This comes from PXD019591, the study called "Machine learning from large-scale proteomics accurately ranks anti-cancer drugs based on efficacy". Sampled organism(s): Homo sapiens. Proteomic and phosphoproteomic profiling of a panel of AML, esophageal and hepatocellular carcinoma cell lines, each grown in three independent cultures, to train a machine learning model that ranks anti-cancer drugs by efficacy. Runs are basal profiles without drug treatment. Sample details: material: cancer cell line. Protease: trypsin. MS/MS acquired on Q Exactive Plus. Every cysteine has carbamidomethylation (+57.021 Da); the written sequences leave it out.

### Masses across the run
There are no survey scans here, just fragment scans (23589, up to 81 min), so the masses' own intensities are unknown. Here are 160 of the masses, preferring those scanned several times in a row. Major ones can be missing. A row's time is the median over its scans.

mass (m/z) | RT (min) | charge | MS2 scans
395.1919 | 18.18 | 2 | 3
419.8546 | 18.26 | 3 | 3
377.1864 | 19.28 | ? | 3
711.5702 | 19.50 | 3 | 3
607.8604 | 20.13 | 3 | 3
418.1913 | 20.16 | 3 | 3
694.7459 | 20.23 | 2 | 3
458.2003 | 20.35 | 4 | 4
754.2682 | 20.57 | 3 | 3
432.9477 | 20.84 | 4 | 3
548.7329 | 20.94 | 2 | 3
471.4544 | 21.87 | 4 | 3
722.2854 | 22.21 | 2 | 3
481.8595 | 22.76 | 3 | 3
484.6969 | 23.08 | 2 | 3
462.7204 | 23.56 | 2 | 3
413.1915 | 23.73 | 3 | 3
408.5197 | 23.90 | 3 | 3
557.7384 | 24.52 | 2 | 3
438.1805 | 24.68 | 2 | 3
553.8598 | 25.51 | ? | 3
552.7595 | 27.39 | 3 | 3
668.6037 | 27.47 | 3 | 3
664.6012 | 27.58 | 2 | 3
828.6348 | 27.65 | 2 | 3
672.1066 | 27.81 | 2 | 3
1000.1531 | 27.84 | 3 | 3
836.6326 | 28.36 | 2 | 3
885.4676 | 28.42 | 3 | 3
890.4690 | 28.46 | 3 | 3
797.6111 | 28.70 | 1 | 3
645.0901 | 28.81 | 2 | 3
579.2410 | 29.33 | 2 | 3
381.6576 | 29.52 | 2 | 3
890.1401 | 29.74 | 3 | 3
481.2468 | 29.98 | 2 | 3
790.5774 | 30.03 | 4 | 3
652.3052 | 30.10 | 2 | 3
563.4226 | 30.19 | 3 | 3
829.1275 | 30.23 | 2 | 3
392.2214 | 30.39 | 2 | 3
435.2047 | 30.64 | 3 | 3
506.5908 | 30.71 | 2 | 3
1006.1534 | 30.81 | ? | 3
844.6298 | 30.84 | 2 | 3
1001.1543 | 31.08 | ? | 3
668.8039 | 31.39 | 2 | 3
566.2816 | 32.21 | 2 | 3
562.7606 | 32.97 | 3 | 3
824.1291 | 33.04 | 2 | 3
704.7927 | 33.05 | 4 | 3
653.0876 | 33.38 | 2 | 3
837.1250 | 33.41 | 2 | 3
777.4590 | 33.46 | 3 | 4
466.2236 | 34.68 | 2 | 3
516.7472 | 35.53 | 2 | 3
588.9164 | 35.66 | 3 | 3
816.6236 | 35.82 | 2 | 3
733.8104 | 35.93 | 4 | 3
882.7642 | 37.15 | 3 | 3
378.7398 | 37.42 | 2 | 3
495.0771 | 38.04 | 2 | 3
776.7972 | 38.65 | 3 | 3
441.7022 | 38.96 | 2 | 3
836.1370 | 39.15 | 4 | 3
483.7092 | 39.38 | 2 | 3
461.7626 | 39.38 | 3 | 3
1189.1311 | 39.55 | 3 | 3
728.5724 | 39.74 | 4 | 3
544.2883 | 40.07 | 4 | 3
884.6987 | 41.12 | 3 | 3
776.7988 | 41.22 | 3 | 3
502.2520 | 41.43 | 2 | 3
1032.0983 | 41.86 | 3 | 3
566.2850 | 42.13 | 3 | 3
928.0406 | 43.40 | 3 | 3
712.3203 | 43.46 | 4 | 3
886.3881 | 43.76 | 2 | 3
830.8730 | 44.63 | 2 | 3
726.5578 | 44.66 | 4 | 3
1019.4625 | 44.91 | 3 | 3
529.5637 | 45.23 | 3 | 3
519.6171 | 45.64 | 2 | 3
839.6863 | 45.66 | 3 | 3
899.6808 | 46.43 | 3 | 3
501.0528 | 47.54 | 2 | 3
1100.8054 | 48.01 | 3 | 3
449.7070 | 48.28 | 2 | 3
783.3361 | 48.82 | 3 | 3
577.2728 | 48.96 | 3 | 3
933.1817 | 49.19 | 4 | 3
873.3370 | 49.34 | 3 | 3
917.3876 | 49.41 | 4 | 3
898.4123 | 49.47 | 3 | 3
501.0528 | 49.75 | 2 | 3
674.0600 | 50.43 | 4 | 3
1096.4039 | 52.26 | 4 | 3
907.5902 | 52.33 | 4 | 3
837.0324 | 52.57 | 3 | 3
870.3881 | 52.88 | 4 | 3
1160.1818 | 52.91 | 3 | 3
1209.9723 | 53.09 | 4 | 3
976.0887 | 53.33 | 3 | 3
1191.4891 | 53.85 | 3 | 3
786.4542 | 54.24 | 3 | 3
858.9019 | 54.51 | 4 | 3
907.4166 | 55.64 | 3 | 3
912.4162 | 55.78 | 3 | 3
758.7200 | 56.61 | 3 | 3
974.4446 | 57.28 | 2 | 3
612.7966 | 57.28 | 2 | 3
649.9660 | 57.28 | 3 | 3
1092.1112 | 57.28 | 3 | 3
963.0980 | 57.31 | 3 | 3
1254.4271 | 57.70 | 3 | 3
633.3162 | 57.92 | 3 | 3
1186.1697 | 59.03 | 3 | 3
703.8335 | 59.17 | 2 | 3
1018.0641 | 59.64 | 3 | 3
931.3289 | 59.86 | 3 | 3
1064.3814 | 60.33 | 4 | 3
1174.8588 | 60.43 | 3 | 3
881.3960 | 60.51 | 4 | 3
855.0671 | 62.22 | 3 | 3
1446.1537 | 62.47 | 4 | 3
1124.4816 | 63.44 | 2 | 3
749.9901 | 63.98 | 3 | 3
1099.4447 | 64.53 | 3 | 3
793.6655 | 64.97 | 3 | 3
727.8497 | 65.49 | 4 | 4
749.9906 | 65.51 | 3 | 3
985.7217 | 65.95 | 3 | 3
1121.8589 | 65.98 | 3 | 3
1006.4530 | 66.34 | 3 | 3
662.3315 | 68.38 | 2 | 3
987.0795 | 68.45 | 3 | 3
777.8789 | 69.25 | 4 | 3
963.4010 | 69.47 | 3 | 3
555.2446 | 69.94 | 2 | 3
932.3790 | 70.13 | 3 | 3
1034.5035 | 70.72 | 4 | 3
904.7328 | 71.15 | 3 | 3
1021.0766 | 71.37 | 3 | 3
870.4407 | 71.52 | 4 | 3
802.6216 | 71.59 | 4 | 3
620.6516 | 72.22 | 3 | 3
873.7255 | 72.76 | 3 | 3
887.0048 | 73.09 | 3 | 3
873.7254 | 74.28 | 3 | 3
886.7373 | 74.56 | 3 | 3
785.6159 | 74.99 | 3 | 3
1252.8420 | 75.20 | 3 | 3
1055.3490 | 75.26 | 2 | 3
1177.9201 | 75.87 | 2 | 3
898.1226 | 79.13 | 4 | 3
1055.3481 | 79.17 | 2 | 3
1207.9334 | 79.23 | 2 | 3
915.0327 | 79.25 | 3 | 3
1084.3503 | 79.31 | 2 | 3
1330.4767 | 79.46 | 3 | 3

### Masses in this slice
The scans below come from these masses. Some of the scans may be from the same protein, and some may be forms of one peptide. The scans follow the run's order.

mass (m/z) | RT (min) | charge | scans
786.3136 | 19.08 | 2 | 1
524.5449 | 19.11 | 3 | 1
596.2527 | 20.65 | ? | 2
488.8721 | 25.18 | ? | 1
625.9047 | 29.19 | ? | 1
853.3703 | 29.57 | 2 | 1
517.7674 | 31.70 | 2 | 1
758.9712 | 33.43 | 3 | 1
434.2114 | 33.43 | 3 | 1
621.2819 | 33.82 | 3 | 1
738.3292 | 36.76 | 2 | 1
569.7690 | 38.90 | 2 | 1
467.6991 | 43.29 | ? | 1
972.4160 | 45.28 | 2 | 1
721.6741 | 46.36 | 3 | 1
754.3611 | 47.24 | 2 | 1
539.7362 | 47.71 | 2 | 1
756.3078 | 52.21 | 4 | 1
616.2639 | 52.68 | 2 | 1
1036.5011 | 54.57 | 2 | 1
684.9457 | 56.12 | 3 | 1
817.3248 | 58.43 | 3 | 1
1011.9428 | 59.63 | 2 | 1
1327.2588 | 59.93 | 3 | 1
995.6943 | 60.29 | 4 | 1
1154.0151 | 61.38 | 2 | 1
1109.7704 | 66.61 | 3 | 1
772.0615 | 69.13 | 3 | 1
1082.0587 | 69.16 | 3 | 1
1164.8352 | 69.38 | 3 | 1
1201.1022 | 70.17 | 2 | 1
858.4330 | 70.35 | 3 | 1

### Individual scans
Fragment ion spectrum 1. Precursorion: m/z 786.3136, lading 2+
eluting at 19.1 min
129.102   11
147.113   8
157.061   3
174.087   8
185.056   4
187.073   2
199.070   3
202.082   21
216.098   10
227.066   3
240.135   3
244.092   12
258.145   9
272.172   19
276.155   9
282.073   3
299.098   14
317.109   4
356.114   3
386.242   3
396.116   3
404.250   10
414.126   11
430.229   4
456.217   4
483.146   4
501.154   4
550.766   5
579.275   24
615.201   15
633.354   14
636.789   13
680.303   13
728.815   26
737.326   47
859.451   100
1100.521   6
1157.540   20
Candidates, best first:
1) NSDGGS(+79.97)DPETQKEK, very strong, 99%
Assigned peaks:
  129.102 y1-H2O
  147.113 y1
  174.087 a2
  185.056 b2-NH3
  202.082 b2
  258.145 y2-H2O
  276.155 y2
  299.098 b3-H2O
  317.109 b3
  386.242 y3-H2O
  404.250 y3
  414.126 b5-NH3
  430.229 y7++
  550.766 y10-H3PO4++
  579.275 y11-H3PO4++
  615.201 b7-H3PO4
  633.354 y5
  636.789 y12-H3PO4++
  680.303 y13-H3PO4++
  737.326 precursor-H3PO4++
  859.451 y7
  1100.521 y10-H3PO4
  1157.540 y11-H3PO4

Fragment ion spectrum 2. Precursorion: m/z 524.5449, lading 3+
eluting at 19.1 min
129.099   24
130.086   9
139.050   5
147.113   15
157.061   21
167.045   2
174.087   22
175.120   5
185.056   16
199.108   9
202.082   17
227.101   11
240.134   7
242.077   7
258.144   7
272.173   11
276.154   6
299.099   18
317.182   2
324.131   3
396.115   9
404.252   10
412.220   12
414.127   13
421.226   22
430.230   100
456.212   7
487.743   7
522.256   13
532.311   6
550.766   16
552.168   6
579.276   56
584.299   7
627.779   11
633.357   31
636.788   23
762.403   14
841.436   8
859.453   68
The same neutral mass as scan 1, at another charge and at about the same time. Recurring here: scan 1's b2, y1, y2, y3, y5, y7 and y7++.
Candidates, best first:
1) NSDGGS(+79.97)DPETQKEK, very strong, 99%
Assigned peaks:
  130.086 y1-NH3
  147.113 y1
  174.087 a2
  185.056 b2-NH3
  199.108 internal PE-CO
  202.082 b2
  227.101 internal PE
  258.144 y2-H2O
  276.154 y2
  299.099 b3-H2O
  317.182 y5++
  404.252 y3
  414.127 b5-NH3
  421.226 y7-H2O++
  430.230 y7++
  456.212 internal PETQ
  487.743 y8++
  522.256 y9-H3PO4++
  532.311 y4
  550.766 y10-H3PO4++
  579.276 y11-H3PO4++
  633.357 y5
  636.788 y12-H3PO4++
  762.403 y6
  841.436 y7-H2O
  859.453 y7

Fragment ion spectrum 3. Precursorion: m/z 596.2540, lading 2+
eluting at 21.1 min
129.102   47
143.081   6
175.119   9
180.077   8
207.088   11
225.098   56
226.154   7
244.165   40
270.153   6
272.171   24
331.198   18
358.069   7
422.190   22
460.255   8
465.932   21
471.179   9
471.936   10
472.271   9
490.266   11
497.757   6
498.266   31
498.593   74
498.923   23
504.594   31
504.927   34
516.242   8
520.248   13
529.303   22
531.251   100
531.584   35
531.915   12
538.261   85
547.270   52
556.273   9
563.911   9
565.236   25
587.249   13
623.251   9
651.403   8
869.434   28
Candidates, best first:
1) HSS(+79.97)PSSPTSPK, weak, 50%
2) HSSPSS(+79.97)PTSPK, very weak, 25%
3) HSSPS(+79.97)SPTSPK, very weak, 10%
The doubt is over which residue is modified.
Assigned peaks under the best match:
  129.102 y1-H2O
  207.088 b2-H2O
  225.098 b2
  226.154 y2-H2O
  244.165 y2
  331.198 y3
  529.303 y5
  547.270 precursor-H3PO4++
  565.236 b6-H3PO4
  587.249 precursor-H2O++
  869.434 y9-H3PO4

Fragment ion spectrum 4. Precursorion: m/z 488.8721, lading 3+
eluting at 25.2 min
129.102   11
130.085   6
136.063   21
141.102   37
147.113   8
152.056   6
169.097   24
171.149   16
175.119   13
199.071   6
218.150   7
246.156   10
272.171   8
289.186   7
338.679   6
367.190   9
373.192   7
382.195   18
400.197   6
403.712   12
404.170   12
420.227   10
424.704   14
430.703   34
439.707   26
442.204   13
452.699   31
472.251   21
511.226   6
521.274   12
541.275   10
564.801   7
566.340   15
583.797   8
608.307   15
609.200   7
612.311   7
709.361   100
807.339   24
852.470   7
Candidates, best first:
1) S(+79.97)RSESETSTMAAK, weak, 55%
2) SRS(+79.97)ESETSTMAAK, weak, 40%
The doubt is over which residue is modified.
Assigned peaks under the best match:
  129.102 y1-H2O
  130.085 y1-NH3
  147.113 y1
  218.150 y2
  289.186 y3
  420.227 y4
  442.204 b4-H3PO4
  521.274 y5
  608.307 y6
  609.200 b5-H2O
  709.361 y7

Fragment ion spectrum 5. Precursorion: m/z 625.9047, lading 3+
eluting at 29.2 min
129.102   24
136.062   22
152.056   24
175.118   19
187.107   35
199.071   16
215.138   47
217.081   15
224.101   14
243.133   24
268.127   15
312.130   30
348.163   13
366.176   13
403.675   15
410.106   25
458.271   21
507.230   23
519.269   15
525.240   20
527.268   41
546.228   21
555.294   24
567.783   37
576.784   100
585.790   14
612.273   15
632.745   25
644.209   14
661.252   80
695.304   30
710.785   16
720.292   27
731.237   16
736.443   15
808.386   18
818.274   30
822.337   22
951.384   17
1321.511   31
Candidates, best first:
1) GGHSSVSTESESSSFHSS(+79.97), moderate, 70%
2) GGHSSVSTESESSSFHS(+79.97)S, very weak, 20%
The doubt is over which residue is modified.
Assigned peaks under the best match:
  312.130 y3-H3PO4
  348.163 b8-H2O++
  410.106 y3
  507.230 b6-H2O
  525.240 b6
  546.228 y5-H3PO4
  612.273 b7
  644.209 y5
  695.304 b8-H2O
  720.292 y7-H3PO4
  731.237 y6
  818.274 y7

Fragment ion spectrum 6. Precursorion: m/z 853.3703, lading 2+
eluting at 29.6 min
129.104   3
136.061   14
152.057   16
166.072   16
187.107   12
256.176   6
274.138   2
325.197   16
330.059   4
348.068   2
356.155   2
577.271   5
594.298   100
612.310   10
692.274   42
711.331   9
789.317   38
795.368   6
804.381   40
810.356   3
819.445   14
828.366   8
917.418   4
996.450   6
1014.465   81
Candidates, best first:
1) RVS(+79.97)GPDPKPGSNCSPA, very strong, 99%
Assigned peaks:
  187.107 y2
  256.176 b2
  274.138 y3
  325.197 b3-H3PO4
  356.155 internal PGSN
  594.298 b6-H3PO4
  692.274 b6
  711.331 b14-H3PO4++
  789.317 b7
  804.381 precursor-H3PO4++
  819.445 b8-H3PO4
  917.418 b8
  996.450 b9-H2O
  1014.465 b9

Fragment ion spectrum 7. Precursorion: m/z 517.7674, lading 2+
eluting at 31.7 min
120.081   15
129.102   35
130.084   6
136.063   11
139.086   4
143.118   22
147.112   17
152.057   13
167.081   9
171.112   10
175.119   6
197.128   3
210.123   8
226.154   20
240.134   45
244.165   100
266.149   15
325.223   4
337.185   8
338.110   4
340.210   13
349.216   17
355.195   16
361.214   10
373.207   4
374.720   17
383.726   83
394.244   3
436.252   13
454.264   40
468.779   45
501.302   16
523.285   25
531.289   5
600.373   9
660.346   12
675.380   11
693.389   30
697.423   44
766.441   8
Candidates, best first:
1) GLS(+79.97)PVKEPK, very strong, 99%
Assigned peaks:
  129.102 y1-H2O
  143.118 a2
  147.112 y1
  171.112 b2
  197.128 internal PV
  226.154 y2-H2O
  240.134 b3-H3PO4
  244.165 y2
  325.223 internal PVK
  337.185 b4-H3PO4
  338.110 b3
  340.210 y6-H2O++
  349.216 y6++
  355.195 y3-H2O
  373.207 y3
  383.726 y7-H3PO4++
  436.252 b5-H3PO4
  454.264 internal PVKE
  468.779 precursor-H3PO4++
  501.302 y4
  600.373 y5
  693.389 b7-H3PO4
  697.423 y6
  766.441 y7-H3PO4

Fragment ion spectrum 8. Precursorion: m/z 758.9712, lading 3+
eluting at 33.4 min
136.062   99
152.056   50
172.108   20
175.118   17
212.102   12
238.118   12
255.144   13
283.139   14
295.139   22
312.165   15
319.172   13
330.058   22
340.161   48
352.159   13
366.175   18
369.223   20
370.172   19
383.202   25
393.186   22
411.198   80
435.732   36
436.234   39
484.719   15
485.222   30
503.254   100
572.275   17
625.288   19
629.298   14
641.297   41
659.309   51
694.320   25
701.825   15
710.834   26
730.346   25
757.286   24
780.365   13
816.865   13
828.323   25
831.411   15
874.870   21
Candidates, best first:
1) GGPGAAPGGASPASSS(+79.97)SAASS(+79.97)PSSGR, very weak, 25%
2) GGPGAAPGGASPASSSS(+79.97)AASS(+79.97)PSSGR, very weak, 20%
3) GGPGAAPGGASPASS(+79.97)SSAASS(+79.97)PSSGR, very weak, 20%
4) GGPGAAPGGASPAS(+79.97)SSSAASS(+79.97)PSSGR, very weak, 10%
5) anything else, very weak, 25%
The doubt is over which residue is modified.
Assigned peaks under the best match:
  175.118 y1
  212.102 b3
  283.139 internal GPGA
  312.165 a5
  319.172 y3
  340.161 b5
  370.172 internal PGGAS
  383.202 a6
  393.186 b6-H2O
  411.198 b6
  503.254 y5
  572.275 y6-H3PO4
  659.309 y7-H3PO4
  730.346 y8-H3PO4
  757.286 y7
  780.365 b11
  828.323 y8

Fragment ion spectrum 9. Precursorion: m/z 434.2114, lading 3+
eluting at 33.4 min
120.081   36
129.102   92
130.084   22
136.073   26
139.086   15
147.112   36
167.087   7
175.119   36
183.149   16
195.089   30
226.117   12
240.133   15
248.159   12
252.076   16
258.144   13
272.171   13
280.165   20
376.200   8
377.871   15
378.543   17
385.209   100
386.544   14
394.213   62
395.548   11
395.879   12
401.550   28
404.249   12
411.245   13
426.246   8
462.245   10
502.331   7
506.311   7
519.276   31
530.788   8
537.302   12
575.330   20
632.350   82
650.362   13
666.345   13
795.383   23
Candidates, best first:
1) S(+79.97)PLKEFDKEK, very strong, 99%
Assigned peaks:
  120.081 immonium F
  129.102 y1-H2O
  130.084 y1-NH3
  147.112 y1
  258.144 y2-H2O
  280.165 b3-H3PO4
  378.543 y9+++
  401.550 precursor-H3PO4+++
  404.249 y3
  462.245 y7++
  519.276 y4
  537.302 b5-H3PO4
  666.345 y5
  795.383 y6

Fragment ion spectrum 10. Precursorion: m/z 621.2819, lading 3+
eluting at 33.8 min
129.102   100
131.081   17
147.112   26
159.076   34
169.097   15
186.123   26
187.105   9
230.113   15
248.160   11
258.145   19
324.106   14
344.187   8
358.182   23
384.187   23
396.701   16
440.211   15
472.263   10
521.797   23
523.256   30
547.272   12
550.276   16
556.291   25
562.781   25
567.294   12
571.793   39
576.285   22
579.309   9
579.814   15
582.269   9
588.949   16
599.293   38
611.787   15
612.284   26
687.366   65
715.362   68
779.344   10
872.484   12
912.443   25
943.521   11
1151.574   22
Candidates, best first:
1) SAAPGSAAPAAGS(+79.97)APAAAEEK, strong, 90%
Assigned peaks:
  129.102 y1-H2O
  131.081 a2
  147.112 y1
  159.076 b2
  230.113 b3
  258.145 y2-H2O
  358.182 y7++
  384.187 b5
  440.211 internal PAAAE
  547.272 y5
  576.285 y13-H3PO4++
  715.362 y7
  912.443 y10-H3PO4
  1151.574 y13-H3PO4

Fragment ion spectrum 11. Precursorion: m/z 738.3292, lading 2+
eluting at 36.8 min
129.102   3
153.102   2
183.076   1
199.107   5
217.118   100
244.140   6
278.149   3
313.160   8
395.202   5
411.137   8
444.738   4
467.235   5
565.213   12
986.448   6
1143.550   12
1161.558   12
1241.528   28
Candidates, best first:
1) SRS(+79.97)PGPPQVDGTPT, strong, 85%
2) anything else, very weak, 15%
Assigned peaks:
  199.107 y2-H2O
  217.118 y2
  244.140 b2
  313.160 b3-H3PO4
  395.202 b8-H3PO4++
  411.137 b3
  444.738 b9-H3PO4++
  467.235 b5-H3PO4
  565.213 b5
  986.448 b9
  1161.558 b12-H3PO4
  1241.528 b12-H2O

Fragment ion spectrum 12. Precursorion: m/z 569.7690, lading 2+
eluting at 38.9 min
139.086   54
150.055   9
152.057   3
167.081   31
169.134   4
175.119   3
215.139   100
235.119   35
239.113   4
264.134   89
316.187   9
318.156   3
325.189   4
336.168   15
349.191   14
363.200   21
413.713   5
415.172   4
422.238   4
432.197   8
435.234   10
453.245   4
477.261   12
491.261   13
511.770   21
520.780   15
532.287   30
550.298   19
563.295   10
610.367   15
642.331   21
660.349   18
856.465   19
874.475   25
Candidates, best first:
1) S(+79.97)PPVQPHTPV, very strong, 99%
Assigned peaks:
  167.081 b2-H3PO4
  215.139 y2
  235.119 internal PH
  239.113 internal HT
  264.134 b3-H3PO4
  316.187 y3
  318.156 internal PHT-H2O
  325.189 internal PVQ
  336.168 internal PHT
  363.200 b4-H3PO4
  413.713 b8-H3PO4++
  422.238 internal PPVQ
  435.234 y4-H2O
  453.245 y4
  477.261 y9-H2O++
  491.261 b5-H3PO4
  520.780 precursor-H3PO4++
  532.287 y5-H2O
  550.298 y5
  660.349 y6-H2O
  856.465 y8-H2O
  874.475 y8

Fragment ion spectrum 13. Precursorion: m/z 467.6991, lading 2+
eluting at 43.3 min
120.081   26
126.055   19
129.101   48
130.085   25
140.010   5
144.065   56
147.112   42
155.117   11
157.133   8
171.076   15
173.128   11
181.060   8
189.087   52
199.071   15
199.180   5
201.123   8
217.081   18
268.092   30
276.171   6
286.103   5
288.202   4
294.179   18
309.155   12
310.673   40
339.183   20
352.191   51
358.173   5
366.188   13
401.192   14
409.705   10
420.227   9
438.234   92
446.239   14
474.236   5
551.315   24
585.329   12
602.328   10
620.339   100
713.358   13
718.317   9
Candidates, best first:
1) DTS(+79.97)LSGFK, very strong, 99%
Assigned peaks:
  120.081 immonium F
  129.101 y1-H2O
  130.085 y1-NH3
  147.112 y1
  173.128 internal LS-CO
  189.087 a2
  199.071 b2-H2O
  201.123 internal LS
  217.081 b2
  276.171 y2-H2O
  286.103 b3-H3PO4
  294.179 y2
  310.673 y6-H3PO4++
  420.227 y4-H2O
  438.234 y4
  551.315 y5
  620.339 y6-H3PO4
  718.317 y6

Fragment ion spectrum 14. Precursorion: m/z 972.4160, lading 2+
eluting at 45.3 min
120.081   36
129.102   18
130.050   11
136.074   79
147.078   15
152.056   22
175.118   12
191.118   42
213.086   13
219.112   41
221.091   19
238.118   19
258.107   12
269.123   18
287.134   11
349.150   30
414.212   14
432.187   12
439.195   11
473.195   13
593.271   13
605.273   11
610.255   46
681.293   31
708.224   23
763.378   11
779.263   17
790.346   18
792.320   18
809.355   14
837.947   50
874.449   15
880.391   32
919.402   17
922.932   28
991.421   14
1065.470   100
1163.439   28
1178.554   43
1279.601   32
Candidates, best first:
1) AFYGQTLGQAQAHS(+79.97)QEQ, very strong, 99%
Assigned peaks:
  120.081 immonium F
  130.050 y1-NH3
  136.074 immonium Y
  147.078 y1
  191.118 a2
  219.112 b2
  221.091 internal YG
  258.107 y2-H2O
  269.123 internal GQT-H2O
  287.134 internal GQT
  349.150 internal YGQ
  439.195 b4
  473.195 y4-H3PO4
  610.255 y5-H3PO4
  681.293 y6-H3PO4
  708.224 y5
  763.378 b7-H2O
  779.263 y6
  809.355 y7-H3PO4
  880.391 y8-H3PO4
  1065.470 y10-H3PO4
  1163.439 y10
  1178.554 y11-H3PO4
  1279.601 y12-H3PO4

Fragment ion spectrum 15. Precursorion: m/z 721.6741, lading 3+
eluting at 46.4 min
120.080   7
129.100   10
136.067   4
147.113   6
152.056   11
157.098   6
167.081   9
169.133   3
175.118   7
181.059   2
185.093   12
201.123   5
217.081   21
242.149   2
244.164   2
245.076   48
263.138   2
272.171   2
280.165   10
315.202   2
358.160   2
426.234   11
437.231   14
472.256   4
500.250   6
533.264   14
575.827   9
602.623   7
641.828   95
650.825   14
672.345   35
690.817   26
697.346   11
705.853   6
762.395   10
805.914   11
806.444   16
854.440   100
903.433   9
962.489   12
Candidates, best first:
1) DELPSLQPSVGS(+79.97)PSRPSSSR, strong, 95%
Assigned peaks:
  157.098 internal VG
  167.081 internal PS-H2O
  175.118 y1
  185.093 internal PS
  201.123 internal SL
  217.081 a2
  242.149 internal LQ
  245.076 b2
  358.160 b3
  426.234 internal PSLQ
  437.231 y8++
  500.250 y10-H3PO4++
  533.264 y5
  602.623 y17+++
  641.828 y13-H3PO4++
  672.345 y6-NH3
  690.817 y13++
  705.853 y14-H3PO4++
  762.395 y15-H3PO4++
  805.914 y16-H3PO4++
  854.440 y17-H3PO4++
  903.433 y17++

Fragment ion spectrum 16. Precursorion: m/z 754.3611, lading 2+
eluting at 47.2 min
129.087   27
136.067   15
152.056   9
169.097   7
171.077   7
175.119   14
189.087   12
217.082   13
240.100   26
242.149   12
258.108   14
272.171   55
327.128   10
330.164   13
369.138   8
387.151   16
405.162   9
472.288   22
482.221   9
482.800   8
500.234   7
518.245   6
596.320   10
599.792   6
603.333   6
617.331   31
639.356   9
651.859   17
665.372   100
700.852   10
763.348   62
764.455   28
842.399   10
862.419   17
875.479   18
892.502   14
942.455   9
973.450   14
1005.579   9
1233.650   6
Candidates, best first:
1) STSELQVPINS(+79.97)PR, very strong, 99%
Assigned peaks:
  171.077 b2-H2O
  175.119 y1
  189.087 b2
  217.082 internal SE
  242.149 internal LQ
  258.108 b3-H2O
  272.171 y2
  330.164 internal SEL
  387.151 b4-H2O
  405.162 b4
  500.234 b5-H2O
  518.245 b5
  665.372 y6-H3PO4
  763.348 y6
  862.419 y7
  892.502 y8-H3PO4
  973.450 y8-NH3
  1005.579 y9-H3PO4

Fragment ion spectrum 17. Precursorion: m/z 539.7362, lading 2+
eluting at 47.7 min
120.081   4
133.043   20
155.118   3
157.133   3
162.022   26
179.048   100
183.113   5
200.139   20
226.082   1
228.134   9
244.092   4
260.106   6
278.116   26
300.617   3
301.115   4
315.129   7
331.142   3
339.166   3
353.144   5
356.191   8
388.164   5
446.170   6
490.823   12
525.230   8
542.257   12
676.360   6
Candidates, best first:
1) NLQDAMQVC, very strong, 99%
Assigned peaks:
  133.043 immonium C(cam)
  179.048 y1
  200.139 a2
  228.134 b2
  244.092 internal QD
  260.106 y2-H2O
  278.116 y2
  315.129 internal QDA
  331.142 internal AMQ
  339.166 b3-NH3
  356.191 b3
  388.164 y3-H2O
  446.170 internal QDAM
  525.230 b5-NH3
  542.257 b5

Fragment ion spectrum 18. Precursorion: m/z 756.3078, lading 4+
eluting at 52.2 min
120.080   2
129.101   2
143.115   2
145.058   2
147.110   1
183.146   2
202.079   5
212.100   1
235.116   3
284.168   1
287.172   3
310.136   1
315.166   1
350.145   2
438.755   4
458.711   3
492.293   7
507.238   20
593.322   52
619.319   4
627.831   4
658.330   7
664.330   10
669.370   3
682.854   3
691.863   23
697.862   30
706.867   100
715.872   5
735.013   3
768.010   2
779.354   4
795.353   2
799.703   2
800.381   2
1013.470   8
Candidates, best first:
1) SGGLQT(+79.97)PECLS(+79.97)REGS(+79.97)PIPHDPEFGSK, moderate, 80%
2) anything else, very weak, 20%
Assigned peaks:
  120.080 immonium F
  129.101 y1-H2O
  145.058 b2
  147.110 y1
  202.079 b3
  287.172 a4
  315.166 b4
  458.711 y8++
  507.238 y9++
  664.330 y6
  779.354 y7
  1013.470 y9

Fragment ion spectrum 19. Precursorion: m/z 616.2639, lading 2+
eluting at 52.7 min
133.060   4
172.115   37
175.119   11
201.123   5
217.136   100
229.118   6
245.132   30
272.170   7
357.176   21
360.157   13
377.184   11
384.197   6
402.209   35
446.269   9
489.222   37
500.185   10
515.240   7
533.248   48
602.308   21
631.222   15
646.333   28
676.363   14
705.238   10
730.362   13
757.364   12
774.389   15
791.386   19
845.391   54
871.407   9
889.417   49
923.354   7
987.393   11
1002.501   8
Candidates, best first:
1) MLDQLMGTS(+79.97)R, moderate, 75%
2) MLDQLMGT(+79.97)SR, very weak, 25%
The doubt is over which residue is modified.
Assigned peaks under the best match:
  175.119 y1
  201.123 internal LD-CO
  217.136 a2
  229.118 internal LD
  245.132 b2
  357.176 internal LDQ
  360.157 b3
  402.209 y4-H3PO4
  500.185 y4
  533.248 y5-H3PO4
  631.222 y5
  646.333 y6-H3PO4
  774.389 y7-H3PO4
  889.417 y8-H3PO4
  987.393 y8
  1002.501 y9-H3PO4

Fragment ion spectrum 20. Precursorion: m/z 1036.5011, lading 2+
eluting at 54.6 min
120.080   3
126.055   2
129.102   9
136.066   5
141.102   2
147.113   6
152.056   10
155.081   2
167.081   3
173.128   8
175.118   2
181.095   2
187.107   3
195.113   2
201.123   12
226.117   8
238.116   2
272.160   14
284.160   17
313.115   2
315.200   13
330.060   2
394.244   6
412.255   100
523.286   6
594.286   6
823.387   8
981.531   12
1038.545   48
Candidates, best first:
1) SLAAGGES(+79.97)PALGPETLEPPAK, strong, 90%
Assigned peaks:
  129.102 y1-H2O
  147.113 y1
  155.081 internal GP
  173.128 a2
  195.113 internal PP
  201.123 b2
  272.160 b3
  315.200 y3
  394.244 y4-H2O
  412.255 y4
  523.286 y5-H2O
  823.387 b10-H3PO4
  981.531 y9
  1038.545 y10

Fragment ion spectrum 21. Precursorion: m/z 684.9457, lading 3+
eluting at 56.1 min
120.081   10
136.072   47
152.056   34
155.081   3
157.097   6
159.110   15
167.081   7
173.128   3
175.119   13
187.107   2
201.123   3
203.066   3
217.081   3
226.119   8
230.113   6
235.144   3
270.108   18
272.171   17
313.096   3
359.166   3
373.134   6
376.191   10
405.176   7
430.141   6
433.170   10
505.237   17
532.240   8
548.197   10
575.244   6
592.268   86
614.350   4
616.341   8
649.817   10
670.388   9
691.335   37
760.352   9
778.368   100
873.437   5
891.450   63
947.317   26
Candidates, best first:
1) DSS(+79.97)TCPGDYVLSVSENSR, weak, 40%
2) DSST(+79.97)CPGDYVLSVSENSR, weak, 40%
3) DSSTCPGDY(+79.97)VLSVSENSR, very weak, 10%
The doubt is over which residue is modified.
Assigned peaks under the best match:
  155.081 internal PG
  173.128 internal LS-CO
  175.119 y1
  187.107 internal SV
  201.123 internal LS
  203.066 b2
  217.081 internal SE
  270.108 internal PGD
  359.166 y3-NH3
  373.134 b4-H3PO4
  376.191 y3
  430.141 internal CPGD
  433.170 internal PGDY
  505.237 y4
  532.240 internal PGDYV
  575.244 y5-NH3
  592.268 y5
  691.335 y6
  760.352 y7-H2O
  778.368 y7
  873.437 y8-H2O
  891.450 y8

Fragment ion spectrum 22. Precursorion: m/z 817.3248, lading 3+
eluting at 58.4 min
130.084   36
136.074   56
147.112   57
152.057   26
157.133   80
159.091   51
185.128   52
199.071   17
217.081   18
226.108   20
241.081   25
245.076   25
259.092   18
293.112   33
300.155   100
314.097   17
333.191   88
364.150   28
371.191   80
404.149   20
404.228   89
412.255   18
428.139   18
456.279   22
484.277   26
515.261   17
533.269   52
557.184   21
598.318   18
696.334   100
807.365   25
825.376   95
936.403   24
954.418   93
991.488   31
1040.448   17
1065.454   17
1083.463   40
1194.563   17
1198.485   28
Candidates, best first:
1) ALDALNT(+79.97)DDENDEEEYEAWK, very strong, 99%
Assigned peaks:
  130.084 y1-NH3
  136.074 immonium Y
  147.112 y1
  157.133 a2
  159.091 immonium W
  185.128 b2
  217.081 internal DE-CO
  241.081 internal EE-H2O
  245.076 internal DE
  259.092 internal EE
  293.112 internal EY
  300.155 b3
  333.191 y2
  364.150 internal YEA
  371.191 b4
  404.228 y3
  456.279 a5
  484.277 b5
  515.261 y4-H2O
  533.269 y4
  598.318 b6
  696.334 y5
  807.365 y6-H2O
  825.376 y6
  936.403 y7-H2O
  954.418 y7
  1040.448 b10-H3PO4
  1065.454 y8-H2O
  1083.463 y8
  1198.485 y9

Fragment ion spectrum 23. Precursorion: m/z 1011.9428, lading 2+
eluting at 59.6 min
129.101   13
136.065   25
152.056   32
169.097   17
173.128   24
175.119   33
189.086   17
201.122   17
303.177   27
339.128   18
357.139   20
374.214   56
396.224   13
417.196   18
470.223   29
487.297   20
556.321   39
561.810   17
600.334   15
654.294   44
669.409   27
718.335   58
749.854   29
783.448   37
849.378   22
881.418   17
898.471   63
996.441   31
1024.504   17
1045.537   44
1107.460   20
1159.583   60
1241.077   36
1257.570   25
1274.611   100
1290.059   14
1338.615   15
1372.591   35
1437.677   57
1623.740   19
Candidates, best first:
1) TSIDAYDNFDNIS(+79.97)LAQR, very strong, 99%
Assigned peaks:
  173.128 internal SI-CO
  175.119 y1
  189.086 b2
  201.122 internal SI
  303.177 y2
  374.214 y3
  417.196 b4
  470.223 b5-H2O
  487.297 y4
  556.321 y5-H3PO4
  654.294 y5
  669.409 y6-H3PO4
  783.448 y7-H3PO4
  881.418 y7
  898.471 y8-H3PO4
  996.441 y8
  1045.537 y9-H3PO4
  1159.583 y10-H3PO4
  1257.570 y10
  1274.611 y11-H3PO4
  1372.591 y11
  1437.677 y12-H3PO4
  1623.740 y14-H3PO4

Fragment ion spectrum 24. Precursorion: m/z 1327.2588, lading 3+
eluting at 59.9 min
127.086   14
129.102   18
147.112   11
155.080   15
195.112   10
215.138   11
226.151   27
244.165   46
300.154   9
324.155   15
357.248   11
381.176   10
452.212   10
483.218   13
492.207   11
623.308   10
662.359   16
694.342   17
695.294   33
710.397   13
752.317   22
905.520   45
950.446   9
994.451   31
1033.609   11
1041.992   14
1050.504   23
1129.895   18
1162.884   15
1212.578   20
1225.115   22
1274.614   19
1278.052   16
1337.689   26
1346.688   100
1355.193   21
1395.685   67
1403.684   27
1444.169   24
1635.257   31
Candidates, best first:
1) LEGPPEANADPLGVLINS(+79.97)DS(+79.97)ES(+79.97)DKEEKPQHSVIPK, moderate, 70%
2) anything else, very weak, 30%
Assigned peaks:
  129.102 y1-H2O
  147.112 y1
  215.138 a2
  244.165 y2
  300.154 b3
  324.155 internal PPE
  357.248 y3
  381.176 internal EGPP
  483.218 internal PEANA
  623.308 b6
  662.359 internal PQHSVI
  694.342 b7
  710.397 y12++
  905.520 y8
  950.446 y16-H3PO4++
  994.451 b10
  1033.609 y9

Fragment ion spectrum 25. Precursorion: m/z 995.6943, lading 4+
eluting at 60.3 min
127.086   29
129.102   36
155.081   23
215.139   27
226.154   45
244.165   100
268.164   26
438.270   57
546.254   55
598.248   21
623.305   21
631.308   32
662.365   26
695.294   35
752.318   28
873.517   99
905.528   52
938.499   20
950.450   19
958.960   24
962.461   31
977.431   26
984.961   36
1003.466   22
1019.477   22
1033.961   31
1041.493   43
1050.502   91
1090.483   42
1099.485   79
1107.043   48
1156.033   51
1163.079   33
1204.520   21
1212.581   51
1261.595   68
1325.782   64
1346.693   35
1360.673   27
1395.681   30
Candidates, best first:
1) LEGPPEANADPLGVLINS(+79.97)DS(+79.97)ES(+79.97)DKEEKPQHSVIPK, weak, 55%
2) anything else, weak, 45%
Assigned peaks:
  129.102 y1-H2O
  215.139 a2
  226.154 y2-H2O
  244.165 y2
  268.164 internal PLG
  598.248 internal PEANAD
  623.305 b6
  662.365 internal PQHSVI
  905.528 y8
  950.450 y16-H3PO4++
  977.431 b10-NH3
  1261.595 b13
  1360.673 b14

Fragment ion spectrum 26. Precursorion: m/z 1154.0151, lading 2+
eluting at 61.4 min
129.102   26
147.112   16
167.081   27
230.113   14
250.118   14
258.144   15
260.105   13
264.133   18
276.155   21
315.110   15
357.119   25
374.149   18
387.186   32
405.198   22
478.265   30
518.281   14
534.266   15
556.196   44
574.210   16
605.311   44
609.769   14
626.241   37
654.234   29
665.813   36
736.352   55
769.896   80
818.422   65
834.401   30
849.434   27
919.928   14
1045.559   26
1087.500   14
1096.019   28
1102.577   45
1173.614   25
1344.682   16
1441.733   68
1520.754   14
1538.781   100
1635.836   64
Candidates, best first:
1) QMNMS(+79.97)PPPGNAGPVIMSIEEK, very strong, 99%
Assigned peaks:
  129.102 y1-H2O
  147.112 y1
  258.144 y2-H2O
  260.105 b2
  276.155 y2
  357.119 b3-NH3
  374.149 b3
  387.186 y3-H2O
  405.198 y3
  518.281 y4
  534.266 internal PPPGNA
  574.210 b5-H3PO4
  605.311 y5
  736.352 y6
  769.896 y15++
  818.422 y16++
  849.434 y7
  1045.559 y9
  1102.577 y10
  1173.614 y11
  1344.682 y13
  1441.733 y14
  1538.781 y15
  1635.836 y16

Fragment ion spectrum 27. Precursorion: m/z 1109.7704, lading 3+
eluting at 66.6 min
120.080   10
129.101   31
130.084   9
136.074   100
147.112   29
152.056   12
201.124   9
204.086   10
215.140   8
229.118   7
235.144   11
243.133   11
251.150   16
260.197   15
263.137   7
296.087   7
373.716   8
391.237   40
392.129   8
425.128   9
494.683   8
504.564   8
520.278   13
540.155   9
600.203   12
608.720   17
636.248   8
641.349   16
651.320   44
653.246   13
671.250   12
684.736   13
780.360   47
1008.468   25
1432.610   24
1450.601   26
Candidates, best first:
1) HLS(+79.97)PNDNENDTSYVIES(+79.97)DEDLEMEMLK, weak, 60%
2) HLS(+79.97)PNDNENDTS(+79.97)YVIESDEDLEMEMLK, very weak, 10%
3) HLS(+79.97)PNDNENDTSY(+79.97)VIESDEDLEMEMLK, very weak, 10%
4) HLS(+79.97)PNDNENDT(+79.97)SYVIESDEDLEMEMLK, very weak, 5%
5) anything else, very weak, 15%
The doubt is over which residue is modified.
Assigned peaks under the best match:
  129.101 y1-H2O
  130.084 y1-NH3
  136.074 immonium Y
  147.112 y1
  201.124 internal DL-CO
  215.140 internal IE-CO
  229.118 internal DL
  235.144 internal YV-CO
  243.133 internal IE
  251.150 b2
  260.197 y2
  263.137 internal YV
  391.237 y3
  392.129 internal MEM
  520.278 y4
  600.203 b10-NH3++
  608.720 b10++
  651.320 y5
  780.360 y6
  1008.468 y8
  1450.601 y12-H3PO4

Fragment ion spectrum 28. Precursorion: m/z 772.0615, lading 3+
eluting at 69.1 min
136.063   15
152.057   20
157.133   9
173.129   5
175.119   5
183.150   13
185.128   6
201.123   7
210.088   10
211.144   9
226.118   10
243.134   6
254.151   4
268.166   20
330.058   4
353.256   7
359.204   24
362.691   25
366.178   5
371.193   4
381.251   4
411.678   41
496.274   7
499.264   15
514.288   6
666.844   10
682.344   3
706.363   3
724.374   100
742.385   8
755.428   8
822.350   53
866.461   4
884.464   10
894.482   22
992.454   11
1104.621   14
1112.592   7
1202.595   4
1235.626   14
Candidates, best first:
1) ALSLELQEVEPLGLPQAS(+79.97)PSR, very strong, 99%
Assigned peaks:
  157.133 a2
  173.129 internal LS-CO
  175.119 y1
  183.150 internal PL-CO
  185.128 b2
  201.123 internal LS
  211.144 internal PL
  226.118 internal PQ
  243.134 internal LE
  254.151 b3-H2O
  268.166 internal PLG
  359.204 y3
  362.691 y7-H3PO4++
  371.193 internal ELQ
  381.251 internal PLGL
  411.678 y7++
  496.274 b5-H2O
  499.264 y5-H3PO4
  514.288 b5
  724.374 y7-H3PO4
  755.428 b7
  822.350 y7
  866.461 b8-H2O
  884.464 b8
  894.482 y9-H3PO4
  992.454 y9
  1104.621 y11-H3PO4
  1112.592 b10
  1202.595 y11

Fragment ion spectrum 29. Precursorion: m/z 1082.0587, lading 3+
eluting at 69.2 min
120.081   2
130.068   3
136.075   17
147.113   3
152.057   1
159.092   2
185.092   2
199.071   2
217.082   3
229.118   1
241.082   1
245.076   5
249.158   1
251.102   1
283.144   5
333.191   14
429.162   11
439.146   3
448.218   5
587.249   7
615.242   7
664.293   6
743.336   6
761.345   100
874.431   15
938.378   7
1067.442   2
Candidates, best first:
1) YFDTNS(+79.97)EVEEES(+79.97)EEDEDYIPSEDWK, very weak, 30%
2) YFDTNS(+79.97)EVEEESEEDEDY(+79.97)IPSEDWK, very weak, 20%
3) YFDT(+79.97)NSEVEEES(+79.97)EEDEDYIPSEDWK, very weak, 15%
4) YFDT(+79.97)NSEVEEESEEDEDY(+79.97)IPSEDWK, very weak, 10%
5) anything else, very weak, 25%
The doubt is over which residue is modified.
Assigned peaks under the best match:
  120.081 immonium F
  136.075 immonium Y
  147.113 y1
  159.092 immonium W
  185.092 internal PS
  199.071 internal DT-H2O
  217.082 internal DT
  229.118 internal EV
  245.076 internal ED
  283.144 a2
  333.191 y2
  429.162 internal PSED
  448.218 y3
  615.242 internal PSEDW
  664.293 y5
  743.336 y6-H2O
  761.345 y6
  874.431 y7

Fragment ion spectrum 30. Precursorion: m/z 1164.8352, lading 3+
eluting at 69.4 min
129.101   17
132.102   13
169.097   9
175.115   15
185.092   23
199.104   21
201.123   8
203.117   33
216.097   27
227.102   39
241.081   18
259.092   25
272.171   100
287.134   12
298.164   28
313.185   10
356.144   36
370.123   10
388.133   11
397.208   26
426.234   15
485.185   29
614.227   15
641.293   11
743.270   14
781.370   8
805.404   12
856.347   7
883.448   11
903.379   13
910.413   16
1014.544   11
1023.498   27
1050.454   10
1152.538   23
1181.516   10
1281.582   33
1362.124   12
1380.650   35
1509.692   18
Candidates, best first: no peptide assigned

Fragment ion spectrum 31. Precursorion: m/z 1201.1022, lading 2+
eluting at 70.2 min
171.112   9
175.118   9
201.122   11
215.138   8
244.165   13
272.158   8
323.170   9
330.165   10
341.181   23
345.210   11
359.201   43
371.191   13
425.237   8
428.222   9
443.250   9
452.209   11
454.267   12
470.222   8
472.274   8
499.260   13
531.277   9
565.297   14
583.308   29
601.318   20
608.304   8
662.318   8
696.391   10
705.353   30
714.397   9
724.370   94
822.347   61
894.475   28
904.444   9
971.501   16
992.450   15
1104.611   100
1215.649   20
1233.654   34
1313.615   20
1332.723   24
Against scan 28, this peptide measures about 87.03 Da heavier. Recurring here: that scan's y1, y3, y7 and y9. Shifted by that mass: that scan's b2 to 272.158 (b3 here), b5 to 601.318 (b6 here), b8 to 971.501 (b9 here).
Candidates, best first:
1) SALSLELQEVEPLGLPQAS(+79.97)PSR, very strong, 98%
Assigned peaks:
  171.112 internal LG
  175.118 y1
  201.122 internal LS
  244.165 a3
  272.158 b3
  330.165 internal SLE
  341.181 b4-H2O
  359.201 y3
  371.191 internal ELQ
  428.222 y4-H3PO4
  443.250 internal LSLE
  454.267 b5-H2O
  472.274 b5
  499.260 y5-H3PO4
  583.308 b6-H2O
  601.318 b6
  696.391 b7-H2O
  714.397 b7
  724.370 y7-H3PO4
  822.347 y7
  894.475 y9-H3PO4
  971.501 b9
  992.450 y9
  1104.611 y11-H3PO4
  1233.654 y12-H3PO4
  1313.615 y12-H2O
  1332.723 y13-H3PO4

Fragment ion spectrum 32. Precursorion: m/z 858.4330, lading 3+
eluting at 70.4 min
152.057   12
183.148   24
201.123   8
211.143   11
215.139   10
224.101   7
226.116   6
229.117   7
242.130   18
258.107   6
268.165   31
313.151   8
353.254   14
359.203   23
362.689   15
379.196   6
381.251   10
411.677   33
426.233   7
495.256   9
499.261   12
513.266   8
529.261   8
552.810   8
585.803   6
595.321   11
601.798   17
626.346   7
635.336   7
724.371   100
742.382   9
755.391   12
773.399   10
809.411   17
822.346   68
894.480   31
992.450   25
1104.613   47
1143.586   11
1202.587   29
Against scan 31, this peptide measures about 172.09 Da heavier. The peaks in common include scan 31's y3, y7 and y9. Shifted by that mass: that scan's b6 to 773.399 (b8 here), b9 to 1143.586 (b11 here).
Candidates, best first:
1) ATSALSLELQEVEPLGLPQAS(+79.97)PSR, strong, 90%
Assigned peaks:
  183.148 internal PL-CO
  201.123 internal LS
  211.143 internal PL
  226.116 internal PQ
  229.117 internal EV
  258.107 internal QE
  268.165 internal PLG
  313.151 b4-H2O
  359.203 y3
  362.689 y7-H3PO4++
  381.251 internal PLGL
  411.677 y7++
  426.233 b5-H2O
  499.261 y5-H3PO4
  513.266 b6-H2O
  552.810 y11-H3PO4++
  601.798 y11++
  626.346 b7-H2O
  724.371 y7-H3PO4
  755.391 b8-H2O
  773.399 b8
  822.346 y7
  894.480 y9-H3PO4
  992.450 y9
  1104.613 y11-H3PO4
  1143.586 b11
  1202.587 y11

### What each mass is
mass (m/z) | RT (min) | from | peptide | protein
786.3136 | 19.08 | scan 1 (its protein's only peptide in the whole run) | NSDGGS(+79.97)DPETQKEK | WBP4 (rests on one peptide)
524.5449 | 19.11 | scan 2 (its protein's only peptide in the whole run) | NSDGGS(+79.97)DPETQKEK | WBP4 (rests on one peptide)
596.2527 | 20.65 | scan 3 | HSS(+79.97)PSSPTSPK (site uncertain) | CDK14
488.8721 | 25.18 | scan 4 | S(+79.97)RSESETSTMAAK (site uncertain) | ARK2N
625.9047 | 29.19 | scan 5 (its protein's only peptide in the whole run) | GGHSSVSTESESSSFHSS(+79.97) (site uncertain) | CXCR4 (rests on one peptide)
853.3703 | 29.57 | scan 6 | RVS(+79.97)GPDPKPGSNCSPA | UBA1
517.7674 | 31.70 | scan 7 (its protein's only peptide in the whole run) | GLS(+79.97)PVKEPK | MDM1 (rests on one peptide)
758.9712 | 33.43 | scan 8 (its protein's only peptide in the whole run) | GGPGAAPGGASPASSS(+79.97)SAASS(+79.97)PSSGR (only a guess) | KLF16, if the peptide is right (rests on one peptide)
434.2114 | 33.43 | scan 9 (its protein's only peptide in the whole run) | S(+79.97)PLKEFDKEK | MLC1 (rests on one peptide)
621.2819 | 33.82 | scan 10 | SAAPGSAAPAAGS(+79.97)APAAAEEK | RPLP2
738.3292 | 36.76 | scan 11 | SRS(+79.97)PGPPQVDGTPT | PIK3AP1
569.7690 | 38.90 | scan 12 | S(+79.97)PPVQPHTPV | SIN3A
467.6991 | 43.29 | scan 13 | DTS(+79.97)LSGFK | SLC12A7
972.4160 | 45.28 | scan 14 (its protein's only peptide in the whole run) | AFYGQTLGQAQAHS(+79.97)QEQ | FUBP3 (rests on one peptide)
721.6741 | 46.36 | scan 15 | DELPSLQPSVGS(+79.97)PSRPSSSR | STRN
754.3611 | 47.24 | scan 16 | STSELQVPINS(+79.97)PR | LARP1B
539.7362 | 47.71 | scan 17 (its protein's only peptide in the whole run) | NLQDAMQVC | CCT3 (rests on one peptide)
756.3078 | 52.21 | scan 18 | SGGLQT(+79.97)PECLS(+79.97)REGS(+79.97)PIPHDPEFGSK (uncertain) | FOXK1, if the peptide is right
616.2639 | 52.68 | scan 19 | MLDQLMGTS(+79.97)R (site uncertain) | LUC7L2
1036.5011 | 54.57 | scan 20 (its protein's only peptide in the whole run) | SLAAGGES(+79.97)PALGPETLEPPAK | RFX1 (rests on one peptide)
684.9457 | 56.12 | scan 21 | DSS(+79.97)TCPGDYVLSVSENSR (site uncertain) | CRKL
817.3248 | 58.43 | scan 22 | ALDALNT(+79.97)DDENDEEEYEAWK | MFAP1
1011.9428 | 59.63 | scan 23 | TSIDAYDNFDNIS(+79.97)LAQR | CLTC
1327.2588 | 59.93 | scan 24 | LEGPPEANADPLGVLINS(+79.97)DS(+79.97)ES(+79.97)DKEEKPQHSVIPK (uncertain) | NUFIP1, if the peptide is right
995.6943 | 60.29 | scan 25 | LEGPPEANADPLGVLINS(+79.97)DS(+79.97)ES(+79.97)DKEEKPQHSVIPK (uncertain) | NUFIP1, if the peptide is right
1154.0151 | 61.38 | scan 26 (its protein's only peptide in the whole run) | QMNMS(+79.97)PPPGNAGPVIMSIEEK | PABPN1 (or a close relative) (rests on one peptide)
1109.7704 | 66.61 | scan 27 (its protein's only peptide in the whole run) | HLS(+79.97)PNDNENDTSYVIES(+79.97)DEDLEMEMLK (site uncertain) | WRN (rests on one peptide)
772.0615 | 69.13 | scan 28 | ALSLELQEVEPLGLPQAS(+79.97)PSR | EDC4
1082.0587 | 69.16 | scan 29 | YFDTNS(+79.97)EVEEES(+79.97)EEDEDYIPSEDWK (only a guess) | MIER1, if the peptide is right
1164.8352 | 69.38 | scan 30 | no label | -
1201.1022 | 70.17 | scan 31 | SALSLELQEVEPLGLPQAS(+79.97)PSR | EDC4
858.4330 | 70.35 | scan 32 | ATSALSLELQEVEPLGLPQAS(+79.97)PSR | EDC4

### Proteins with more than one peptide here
- Scans 28, 31 and 32: 3 peptides of Enhancer of mRNA-decapping protein 4 (EDC4, Q6P2E9). These scans cover residues 703-726 of its 1401 residues.